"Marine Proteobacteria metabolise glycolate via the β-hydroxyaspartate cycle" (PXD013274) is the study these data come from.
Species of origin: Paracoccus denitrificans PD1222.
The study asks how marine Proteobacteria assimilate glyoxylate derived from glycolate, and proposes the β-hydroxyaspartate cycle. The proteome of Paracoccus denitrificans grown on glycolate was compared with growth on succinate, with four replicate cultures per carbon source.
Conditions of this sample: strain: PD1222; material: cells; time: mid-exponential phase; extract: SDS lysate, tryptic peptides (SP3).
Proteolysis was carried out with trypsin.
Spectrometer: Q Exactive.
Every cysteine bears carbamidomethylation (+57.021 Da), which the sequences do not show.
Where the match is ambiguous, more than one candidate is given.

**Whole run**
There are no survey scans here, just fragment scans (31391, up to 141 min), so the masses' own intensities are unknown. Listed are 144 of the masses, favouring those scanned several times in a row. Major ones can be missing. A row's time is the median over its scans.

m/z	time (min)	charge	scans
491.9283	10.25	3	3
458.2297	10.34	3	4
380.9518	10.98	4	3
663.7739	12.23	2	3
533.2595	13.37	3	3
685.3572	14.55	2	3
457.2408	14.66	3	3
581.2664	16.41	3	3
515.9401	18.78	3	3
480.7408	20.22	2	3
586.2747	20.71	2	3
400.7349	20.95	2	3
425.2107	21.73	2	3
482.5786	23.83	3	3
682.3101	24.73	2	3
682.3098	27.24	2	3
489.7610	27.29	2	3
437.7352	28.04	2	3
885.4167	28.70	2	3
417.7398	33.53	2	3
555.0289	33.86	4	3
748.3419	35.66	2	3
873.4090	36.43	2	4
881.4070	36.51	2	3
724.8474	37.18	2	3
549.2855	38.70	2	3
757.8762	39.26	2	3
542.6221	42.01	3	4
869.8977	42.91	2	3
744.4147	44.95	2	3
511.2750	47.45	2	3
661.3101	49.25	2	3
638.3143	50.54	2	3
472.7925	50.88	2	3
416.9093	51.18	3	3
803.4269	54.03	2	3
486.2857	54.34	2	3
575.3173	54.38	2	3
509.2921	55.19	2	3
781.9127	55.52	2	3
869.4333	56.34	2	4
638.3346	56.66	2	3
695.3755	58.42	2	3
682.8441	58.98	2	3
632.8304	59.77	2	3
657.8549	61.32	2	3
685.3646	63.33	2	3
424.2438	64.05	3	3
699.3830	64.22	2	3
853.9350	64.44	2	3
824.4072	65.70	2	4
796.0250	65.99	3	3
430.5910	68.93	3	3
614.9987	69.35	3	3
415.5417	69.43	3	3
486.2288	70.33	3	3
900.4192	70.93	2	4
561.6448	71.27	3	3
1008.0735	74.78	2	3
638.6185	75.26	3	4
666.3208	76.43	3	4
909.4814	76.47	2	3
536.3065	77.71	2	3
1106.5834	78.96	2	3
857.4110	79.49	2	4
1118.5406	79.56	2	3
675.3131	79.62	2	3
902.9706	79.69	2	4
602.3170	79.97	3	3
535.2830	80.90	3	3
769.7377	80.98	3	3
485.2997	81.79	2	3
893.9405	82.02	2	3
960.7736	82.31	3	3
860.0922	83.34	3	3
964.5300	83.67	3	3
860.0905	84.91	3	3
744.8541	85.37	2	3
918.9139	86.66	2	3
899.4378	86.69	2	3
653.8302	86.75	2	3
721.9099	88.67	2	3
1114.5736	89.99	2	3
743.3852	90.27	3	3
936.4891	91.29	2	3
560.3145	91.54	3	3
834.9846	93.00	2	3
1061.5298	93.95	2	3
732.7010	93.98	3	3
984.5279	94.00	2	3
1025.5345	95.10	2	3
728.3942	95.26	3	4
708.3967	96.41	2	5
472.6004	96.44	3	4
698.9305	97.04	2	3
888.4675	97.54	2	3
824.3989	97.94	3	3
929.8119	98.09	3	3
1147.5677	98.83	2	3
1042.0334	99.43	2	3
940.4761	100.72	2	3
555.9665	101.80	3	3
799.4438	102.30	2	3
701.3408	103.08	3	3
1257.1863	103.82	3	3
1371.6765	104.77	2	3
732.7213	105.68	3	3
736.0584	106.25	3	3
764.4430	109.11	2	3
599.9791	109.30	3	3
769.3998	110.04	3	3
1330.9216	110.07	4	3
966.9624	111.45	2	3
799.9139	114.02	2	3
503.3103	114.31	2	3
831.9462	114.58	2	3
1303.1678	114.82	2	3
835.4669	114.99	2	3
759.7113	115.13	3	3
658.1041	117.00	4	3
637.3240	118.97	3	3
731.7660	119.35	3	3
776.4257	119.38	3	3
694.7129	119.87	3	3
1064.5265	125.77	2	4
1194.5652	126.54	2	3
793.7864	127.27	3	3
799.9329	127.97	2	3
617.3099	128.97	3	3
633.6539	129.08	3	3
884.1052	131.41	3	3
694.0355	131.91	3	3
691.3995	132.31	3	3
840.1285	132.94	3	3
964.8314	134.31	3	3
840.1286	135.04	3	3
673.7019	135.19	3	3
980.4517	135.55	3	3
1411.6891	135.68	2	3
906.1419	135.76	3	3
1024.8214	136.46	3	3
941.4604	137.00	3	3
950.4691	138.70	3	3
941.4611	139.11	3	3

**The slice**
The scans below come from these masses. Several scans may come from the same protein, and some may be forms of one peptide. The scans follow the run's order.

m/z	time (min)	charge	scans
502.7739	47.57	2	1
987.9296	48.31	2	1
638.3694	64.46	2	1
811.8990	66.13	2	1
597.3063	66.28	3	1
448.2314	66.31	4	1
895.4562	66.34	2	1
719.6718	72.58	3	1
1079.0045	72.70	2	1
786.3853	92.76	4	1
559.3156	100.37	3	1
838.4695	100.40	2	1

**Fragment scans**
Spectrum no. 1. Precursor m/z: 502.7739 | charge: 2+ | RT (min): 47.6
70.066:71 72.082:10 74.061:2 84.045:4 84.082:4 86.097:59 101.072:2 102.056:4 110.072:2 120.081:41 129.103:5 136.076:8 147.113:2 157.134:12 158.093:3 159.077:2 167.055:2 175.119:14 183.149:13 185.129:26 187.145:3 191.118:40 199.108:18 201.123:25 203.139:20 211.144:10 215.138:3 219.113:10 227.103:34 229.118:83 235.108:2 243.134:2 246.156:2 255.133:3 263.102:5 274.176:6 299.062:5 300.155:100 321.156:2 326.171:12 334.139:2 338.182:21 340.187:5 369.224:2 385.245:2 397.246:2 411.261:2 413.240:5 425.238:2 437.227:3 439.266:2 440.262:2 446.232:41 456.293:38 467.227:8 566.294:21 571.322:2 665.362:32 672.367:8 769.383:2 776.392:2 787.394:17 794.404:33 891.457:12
Assigned peaks: y1 = 175.119; y2 = 338.182; y3 = 467.227; y4 = 566.294; y5 = 665.362; y6 = 794.404; y7 = 891.457; y7^2+ = 446.232; b2 = 211.144; b3 = 340.187; y1-NH3 = 158.093; y2-NH3 = 321.156; y6-H2O = 776.392; y7-H2O^2+ = 437.227; a2 = 183.149; internal PEV = 326.171; internal PEVV = 425.238; imm. P = 70.066; imm. V = 72.082; imm. E-H2O = 84.045; imm. L/I = 86.097; imm. E = 102.056; imm. Y = 136.076
Matches:
1. LPEVVEYR 99%
Source protein: CTP synthase (pyrG, A1B8D4)

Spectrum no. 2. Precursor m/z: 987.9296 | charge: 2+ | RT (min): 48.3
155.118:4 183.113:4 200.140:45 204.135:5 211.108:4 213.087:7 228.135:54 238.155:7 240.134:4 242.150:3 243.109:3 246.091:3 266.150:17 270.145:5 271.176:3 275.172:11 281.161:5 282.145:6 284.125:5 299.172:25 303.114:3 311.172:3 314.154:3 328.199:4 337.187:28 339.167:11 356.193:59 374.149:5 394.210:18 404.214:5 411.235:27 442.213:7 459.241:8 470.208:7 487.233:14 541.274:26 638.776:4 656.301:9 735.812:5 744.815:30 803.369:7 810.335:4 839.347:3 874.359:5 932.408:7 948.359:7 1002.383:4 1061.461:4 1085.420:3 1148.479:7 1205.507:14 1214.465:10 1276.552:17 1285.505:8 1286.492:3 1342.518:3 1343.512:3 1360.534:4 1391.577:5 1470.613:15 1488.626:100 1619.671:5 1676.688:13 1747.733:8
Assigned peaks: y2 = 204.135; y3 = 275.172; y4 = 404.214; y5 = 541.274; y6 = 656.301; y7 = 803.369; y8 = 932.408; y9 = 1061.461; y10 = 1148.479; y11 = 1205.507; y12 = 1276.552; y12^2+ = 638.776; y13 = 1391.577; y14 = 1488.626; y14^2+ = 744.815; y15 = 1619.671; y15^2+ = 810.335; y16 = 1676.688; y17 = 1747.733; y17^2+ = 874.359; b2 = 228.135; b3 = 299.172; b4 = 356.193; b5 = 487.233; y14-H2O = 1470.613; y14-H2O^2+ = 735.812; b2-NH3 = 211.108; b3-H2O = 281.161; b3-NH3 = 282.145; b4-NH3 = 339.167; b5-NH3 = 470.208; a2 = 200.140; a3 = 271.176; a4 = 328.199; a5 = 459.241; internal PD = 213.087; internal LAG = 242.150; internal PDA = 284.125
Matches:
1. NLAGMPDAGSEEFDHEAGK 99%
Source protein: CTP synthase (pyrG, A1B8D4)

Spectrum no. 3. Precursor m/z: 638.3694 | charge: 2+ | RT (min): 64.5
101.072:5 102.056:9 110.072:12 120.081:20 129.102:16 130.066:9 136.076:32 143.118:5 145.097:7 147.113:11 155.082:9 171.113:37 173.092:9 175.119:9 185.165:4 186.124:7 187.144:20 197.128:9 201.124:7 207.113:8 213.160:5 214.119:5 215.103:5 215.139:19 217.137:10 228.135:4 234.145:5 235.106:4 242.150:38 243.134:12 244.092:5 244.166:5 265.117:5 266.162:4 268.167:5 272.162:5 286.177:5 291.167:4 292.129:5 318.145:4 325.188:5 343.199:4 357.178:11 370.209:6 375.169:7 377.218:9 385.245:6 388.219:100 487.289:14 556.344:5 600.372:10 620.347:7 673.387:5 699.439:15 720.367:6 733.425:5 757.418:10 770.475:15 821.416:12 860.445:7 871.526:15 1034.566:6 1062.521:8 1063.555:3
Assigned peaks: y1 = 147.113; y2 = 234.145; y3 = 291.167; y4 = 388.219; y5 = 487.289; y6 = 600.372; y7 = 699.439; y8 = 770.475; y9 = 871.526; b2 = 171.113; b3 = 242.150; y1-H2O = 129.102; y4-H2O = 370.209; a2 = 143.118; internal TA-CO = 145.097; internal PG = 155.082; internal TA = 173.092; internal VL-CO = 185.165; internal VP = 197.128; internal AY-CO = 207.113; internal VL = 213.160; internal AY = 235.106; internal YT = 265.117; internal TAV = 272.162; internal GAY = 292.129; internal TAVL = 385.245; imm. Y = 136.076
Matches:
1. LGAYTAVLVPGSK 99%
Source protein: CTP synthase (pyrG, A1B8D4)

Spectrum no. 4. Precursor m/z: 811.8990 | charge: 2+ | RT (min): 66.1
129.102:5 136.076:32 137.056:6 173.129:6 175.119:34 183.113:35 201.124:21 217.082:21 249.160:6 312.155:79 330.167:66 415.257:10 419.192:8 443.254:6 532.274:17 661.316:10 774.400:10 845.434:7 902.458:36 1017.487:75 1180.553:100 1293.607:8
Assigned peaks: y1 = 175.119; y3 = 419.192; y4 = 532.274; y5 = 661.316; y6 = 774.400; y7 = 845.434; y8 = 902.458; y9 = 1017.487; y10 = 1180.553; b2 = 201.124; b3 = 330.167; b4 = 443.254; b2-H2O = 183.113; b3-H2O = 312.155; a2 = 173.129; a4 = 415.257; internal SE = 217.082; imm. Y = 136.076
Matches:
1. ISEIYDGALEIEDR 99%
Source protein: CTP synthase (pyrG, A1B8D4)

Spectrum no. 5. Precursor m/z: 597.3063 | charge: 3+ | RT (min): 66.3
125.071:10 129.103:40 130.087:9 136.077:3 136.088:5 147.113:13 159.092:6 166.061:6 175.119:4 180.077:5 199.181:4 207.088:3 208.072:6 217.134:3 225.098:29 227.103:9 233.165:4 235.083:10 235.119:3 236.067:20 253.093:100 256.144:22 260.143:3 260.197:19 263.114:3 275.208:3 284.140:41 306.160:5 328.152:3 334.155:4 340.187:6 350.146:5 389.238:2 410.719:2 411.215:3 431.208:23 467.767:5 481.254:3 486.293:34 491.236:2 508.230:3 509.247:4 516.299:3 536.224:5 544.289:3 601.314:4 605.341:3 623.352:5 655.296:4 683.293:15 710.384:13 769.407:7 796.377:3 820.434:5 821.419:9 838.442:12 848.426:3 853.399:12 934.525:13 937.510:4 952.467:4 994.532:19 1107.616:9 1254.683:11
Assigned peaks: y1 = 147.113; y2 = 260.197; y3 = 389.238; y4 = 486.293; y5 = 623.352; y6 = 710.384; y7 = 838.442; y8 = 937.510; y9 = 994.532; y10 = 1107.616; y11 = 1254.683; y13^2+ = 769.407; b2 = 253.093; b3 = 350.146; b4 = 536.224; b5 = 683.293; b6 = 796.377; b7 = 853.399; b8 = 952.467; y1-H2O = 129.103; y1-NH3 = 130.087; y5-H2O = 605.341; y7-H2O = 820.434; y7-NH3 = 821.419; y7-H2O^2+ = 410.719; y7-NH3^2+ = 411.215; b2-H2O = 235.083; a2 = 225.098; a4 = 508.230; a5 = 655.296; internal PE = 227.103; internal HP = 235.119; internal PW-CO = 256.144; internal PW = 284.140; internal WF-CO = 306.160; internal WF = 334.155; internal PEL = 340.187; internal PWF = 431.208; internal PWFI = 544.289; internal PWFIG = 601.314; imm. W = 159.092
Matches:
1. DHPWFIGVQSHPELK 99%
Source protein: CTP synthase (pyrG, A1B8D4)

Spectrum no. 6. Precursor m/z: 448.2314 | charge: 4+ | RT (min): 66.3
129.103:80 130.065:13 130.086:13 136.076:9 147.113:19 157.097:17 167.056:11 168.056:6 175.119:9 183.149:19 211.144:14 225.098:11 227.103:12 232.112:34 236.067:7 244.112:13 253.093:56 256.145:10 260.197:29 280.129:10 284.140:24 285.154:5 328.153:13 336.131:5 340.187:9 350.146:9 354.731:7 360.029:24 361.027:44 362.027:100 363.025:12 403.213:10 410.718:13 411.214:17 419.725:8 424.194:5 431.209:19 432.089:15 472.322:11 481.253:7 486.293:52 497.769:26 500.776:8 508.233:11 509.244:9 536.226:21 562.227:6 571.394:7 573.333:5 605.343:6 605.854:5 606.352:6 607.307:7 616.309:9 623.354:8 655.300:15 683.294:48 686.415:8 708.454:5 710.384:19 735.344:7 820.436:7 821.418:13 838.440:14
The same neutral mass as scan 5, in a different charge state and at about the same time. Shared peaks include that scan's b4, b5, y1, y2, y4, y5, y6 and y7.
Assigned peaks: y1 = 147.113; y2 = 260.197; y4 = 486.293; y5 = 623.354; y6 = 710.384; y7 = 838.440; y7^2+ = 419.725; y9^2+ = 497.769; b2 = 253.093; b3 = 350.146; b4 = 536.226; b5 = 683.294; y1-H2O = 129.103; y1-NH3 = 130.086; y5-H2O = 605.343; y7-H2O = 820.436; y7-NH3 = 821.418; y7-H2O^2+ = 410.718; y7-NH3^2+ = 411.214; a2 = 225.098; a4 = 508.233; a5 = 655.300; internal GVQ = 285.154; internal PEL = 340.187; internal PWF = 431.209
Matches:
1. DHPWFIGVQSHPELK 99%
Source protein: CTP synthase (pyrG, A1B8D4)

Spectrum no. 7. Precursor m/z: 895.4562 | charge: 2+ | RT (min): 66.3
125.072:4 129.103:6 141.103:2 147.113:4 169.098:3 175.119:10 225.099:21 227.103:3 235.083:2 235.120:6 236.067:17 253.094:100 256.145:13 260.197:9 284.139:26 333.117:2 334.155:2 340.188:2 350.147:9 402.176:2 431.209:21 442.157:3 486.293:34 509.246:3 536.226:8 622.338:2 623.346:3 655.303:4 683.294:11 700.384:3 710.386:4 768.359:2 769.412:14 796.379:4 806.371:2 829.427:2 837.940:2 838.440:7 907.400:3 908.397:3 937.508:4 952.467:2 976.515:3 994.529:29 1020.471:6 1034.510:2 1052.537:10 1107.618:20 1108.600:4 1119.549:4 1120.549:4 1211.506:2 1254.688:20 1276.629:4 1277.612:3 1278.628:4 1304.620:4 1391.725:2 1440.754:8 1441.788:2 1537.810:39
Same neutral mass as scan 5, at another charge and at about the same time. The peaks in common include that scan's y5, y6, y7, y8, y9, y10, y11 and y13^2+.
Assigned peaks: y1 = 147.113; y2 = 260.197; y4 = 486.293; y5 = 623.346; y6 = 710.386; y7 = 838.440; y8 = 937.508; y9 = 994.529; y10 = 1107.618; y11 = 1254.688; y12 = 1440.754; y13 = 1537.810; y13^2+ = 769.412; y14^2+ = 837.940; b2 = 253.094; b3 = 350.147; b4 = 536.226; b5 = 683.294; b6 = 796.379; b8 = 952.467; b11 = 1304.620; y1-H2O = 129.103; y9-H2O = 976.515; y14-NH3^2+ = 829.427; b2-H2O = 235.083; a2 = 225.099; a5 = 655.303; a11 = 1276.629; internal PE = 227.103; internal HP = 235.120; internal PW-CO = 256.145; internal PW = 284.139; internal WF = 334.155; internal PEL = 340.188; internal PWF = 431.209; internal PWFIGV = 700.384
Matches:
1. DHPWFIGVQSHPELK 99%
Source protein: CTP synthase (pyrG, A1B8D4)

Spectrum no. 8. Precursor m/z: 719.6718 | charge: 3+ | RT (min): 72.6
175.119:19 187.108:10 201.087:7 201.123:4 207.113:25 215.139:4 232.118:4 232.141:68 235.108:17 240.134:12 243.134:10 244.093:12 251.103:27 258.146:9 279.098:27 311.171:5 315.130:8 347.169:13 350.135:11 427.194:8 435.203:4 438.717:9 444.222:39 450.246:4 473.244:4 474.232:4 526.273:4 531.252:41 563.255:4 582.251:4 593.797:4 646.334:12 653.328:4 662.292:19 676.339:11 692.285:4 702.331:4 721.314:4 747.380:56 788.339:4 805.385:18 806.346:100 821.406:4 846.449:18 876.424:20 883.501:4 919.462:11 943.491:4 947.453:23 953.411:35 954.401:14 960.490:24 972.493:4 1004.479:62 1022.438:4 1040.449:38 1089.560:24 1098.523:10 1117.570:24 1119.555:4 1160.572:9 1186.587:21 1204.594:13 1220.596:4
Assigned peaks: y1 = 175.119; y2 = 232.141; y3 = 347.169; y4 = 444.222; y5 = 531.252; y6 = 662.292; y8 = 806.346; y9 = 953.411; y10 = 1040.449; b3 = 435.203; b4 = 563.255; b5 = 676.339; b6 = 805.385; b7 = 876.424; b7^2+ = 438.717; b8 = 947.453; b8^2+ = 474.232; b9 = 1004.479; b10 = 1117.570; b11 = 1204.594; y4-NH3 = 427.194; y8-H2O = 788.339; y10-H2O = 1022.438; b11-H2O = 1186.587; b11-H2O^2+ = 593.797; a8 = 919.462; internal EA = 201.087; internal LS = 201.123; internal SF-CO = 207.113; internal LE-CO = 215.139; internal SF = 235.108; internal GLS-H2O = 240.134; internal LE = 243.134; internal DQ = 244.093; internal GLS = 258.146
Matches:
1. YRDQLEAAGLSFSGMSPDGR 99%
Source protein: CTP synthase (pyrG, A1B8D4)

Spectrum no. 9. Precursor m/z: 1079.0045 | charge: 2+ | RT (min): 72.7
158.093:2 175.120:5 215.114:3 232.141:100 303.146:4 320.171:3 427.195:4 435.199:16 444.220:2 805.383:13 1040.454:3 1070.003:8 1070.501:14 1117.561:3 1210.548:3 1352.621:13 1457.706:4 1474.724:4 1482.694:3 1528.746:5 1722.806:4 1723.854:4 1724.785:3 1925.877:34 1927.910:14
The same neutral mass as scan 8, at another charge and at about the same time. Shared peaks include scan 8's b3, b6, b10, y1, y2, y4 and y10.
Assigned peaks: y1 = 175.120; y2 = 232.141; y4 = 444.220; y10 = 1040.454; y12 = 1210.548; y14 = 1352.621; y17 = 1722.806; b2 = 320.171; b3 = 435.199; b6 = 805.383; b10 = 1117.561; b18 = 1925.877; y1-NH3 = 158.093; y2-NH3 = 215.114; y4-NH3 = 427.195; b2-NH3 = 303.146; parent-H2O^2+ = 1070.003; parent-NH3^2+ = 1070.501
Matches:
1. YRDQLEAAGLSFSGMSPDGR 90%
Source protein: CTP synthase (pyrG, A1B8D4)

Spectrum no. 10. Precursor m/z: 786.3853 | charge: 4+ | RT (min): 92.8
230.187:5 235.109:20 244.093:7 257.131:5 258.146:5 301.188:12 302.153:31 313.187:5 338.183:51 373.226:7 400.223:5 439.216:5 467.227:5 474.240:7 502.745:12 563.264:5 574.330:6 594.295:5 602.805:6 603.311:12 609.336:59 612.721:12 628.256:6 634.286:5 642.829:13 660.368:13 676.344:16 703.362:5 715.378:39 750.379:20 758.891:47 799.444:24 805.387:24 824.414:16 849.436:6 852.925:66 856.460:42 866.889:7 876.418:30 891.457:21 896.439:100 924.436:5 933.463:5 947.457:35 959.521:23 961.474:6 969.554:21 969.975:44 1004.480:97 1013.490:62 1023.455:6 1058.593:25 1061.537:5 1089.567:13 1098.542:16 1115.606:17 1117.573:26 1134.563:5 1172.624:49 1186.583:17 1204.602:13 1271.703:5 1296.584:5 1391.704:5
Relative to scan 8, the neutral mass is about 985.52 Da heavier. Shared peaks include that scan's b5, b6, b7, b8, b8^2+, b9, b10 and b11.
Assigned peaks: y2 = 338.183; y3 = 467.227; y7 = 891.457; y10^2+ = 609.336; y12^2+ = 715.378; y13^2+ = 758.891; y14^2+ = 824.414; y15^2+ = 852.925; y16^2+ = 896.439; y17^2+ = 969.975; y18^2+ = 1013.490; y20^2+ = 1098.542; b4 = 563.264; b5 = 676.344; b6 = 805.387; b7 = 876.418; b8 = 947.457; b8^2+ = 474.240; b9 = 1004.480; b9^2+ = 502.745; b10 = 1117.573; b11 = 1204.602; b11^2+ = 602.805; y13-NH3^2+ = 750.379; y17-NH3^2+ = 961.474; b11-H2O = 1186.583; b11-NH3^2+ = 594.295; a10 = 1089.567; internal SF = 235.109; internal DQ = 244.093; internal GLS = 258.146; internal AAGL = 313.187
Matches:
1. YRDQLEAAGLSFSGMSPDGRLPEVVEYR 99%
Source protein: CTP synthase (pyrG, A1B8D4)

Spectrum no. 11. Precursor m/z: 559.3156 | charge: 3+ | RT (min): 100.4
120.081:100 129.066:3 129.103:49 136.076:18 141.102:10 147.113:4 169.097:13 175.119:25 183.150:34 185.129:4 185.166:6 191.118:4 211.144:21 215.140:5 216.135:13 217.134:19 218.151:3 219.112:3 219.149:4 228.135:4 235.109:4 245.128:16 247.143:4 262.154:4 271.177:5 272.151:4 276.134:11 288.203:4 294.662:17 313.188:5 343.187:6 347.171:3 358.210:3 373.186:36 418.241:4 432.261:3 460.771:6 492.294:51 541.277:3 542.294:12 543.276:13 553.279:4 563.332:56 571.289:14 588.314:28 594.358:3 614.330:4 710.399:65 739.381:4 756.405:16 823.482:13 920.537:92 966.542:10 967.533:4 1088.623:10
Assigned peaks: y1 = 175.119; y2 = 288.203; y4 = 492.294; y5 = 563.332; y6 = 710.399; y7 = 823.482; y8 = 920.537; y8^2+ = 460.771; y10 = 1088.623; b2 = 216.135; b3 = 313.188; b5 = 588.314; b5^2+ = 294.662; b6^2+ = 343.187; b7 = 756.405; b9 = 966.542; y2-NH3 = 271.177; y3-NH3 = 418.241; b5-NH3 = 571.289; b7-NH3 = 739.381; internal AG = 129.066; internal PA-CO = 141.102; internal PA = 169.097; internal PL-CO = 183.150; internal FA-CO = 191.118; internal PL = 211.144; internal PF-CO = 217.134; internal FA = 219.112; internal PF = 245.128; internal FQ = 276.134; internal PLF = 358.210; internal PFQ = 373.186; internal PFQPA = 541.277; imm. F = 120.081
Matches:
1. SKPFQPAPLFAGFIR 99%
Source protein: CTP synthase (pyrG, A1B8D4)

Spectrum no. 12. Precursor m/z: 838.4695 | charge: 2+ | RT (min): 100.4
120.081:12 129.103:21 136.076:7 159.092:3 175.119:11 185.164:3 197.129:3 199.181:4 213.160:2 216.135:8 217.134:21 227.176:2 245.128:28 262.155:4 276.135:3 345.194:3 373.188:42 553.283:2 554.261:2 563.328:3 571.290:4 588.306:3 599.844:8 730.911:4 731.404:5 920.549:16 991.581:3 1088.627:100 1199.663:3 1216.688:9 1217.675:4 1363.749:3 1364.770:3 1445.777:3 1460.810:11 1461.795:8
Same neutral mass as scan 11, at another charge and at about the same time. Shared peaks include scan 11's b2, b5, y1, y5, y8 and y10.
Assigned peaks: y1 = 175.119; y5 = 563.328; y8 = 920.549; y9 = 991.581; y10 = 1088.627; y11 = 1216.688; y12 = 1363.749; y13 = 1460.810; y13^2+ = 730.911; b2 = 216.135; b5 = 588.306; y11-NH3 = 1199.663; b5-NH3 = 571.290; internal PF-CO = 217.134; internal PF = 245.128; internal FQ = 276.135; internal PFQ = 373.188; imm. F = 120.081
Matches:
1. SKPFQPAPLFAGFIR 99%
Source protein: CTP synthase (pyrG, A1B8D4)

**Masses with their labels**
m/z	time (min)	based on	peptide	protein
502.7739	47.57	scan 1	LPEVVEYR	pyrG
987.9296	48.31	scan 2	NLAGMPDAGSEEFDHEAGK	pyrG
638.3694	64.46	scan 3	LGAYTAVLVPGSK	pyrG
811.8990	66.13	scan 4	ISEIYDGALEIEDR	pyrG
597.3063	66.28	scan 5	DHPWFIGVQSHPELK	pyrG
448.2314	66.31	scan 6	DHPWFIGVQSHPELK	pyrG
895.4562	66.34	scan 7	DHPWFIGVQSHPELK	pyrG
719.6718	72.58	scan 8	YRDQLEAAGLSFSGMSPDGR	pyrG
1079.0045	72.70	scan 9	YRDQLEAAGLSFSGMSPDGR	pyrG
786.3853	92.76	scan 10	YRDQLEAAGLSFSGMSPDGRLPEVVEYR	pyrG
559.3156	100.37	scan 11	SKPFQPAPLFAGFIR	pyrG
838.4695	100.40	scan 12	SKPFQPAPLFAGFIR	pyrG

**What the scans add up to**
- Scans 1, 2, 3, 4, 5, 6, 7, 8, 9, 10, 11 and 12: 8 peptides of CTP synthase (pyrG, A1B8D4). These scans cover residues 392-410, 444-470 and 481-538 of its 547 residues.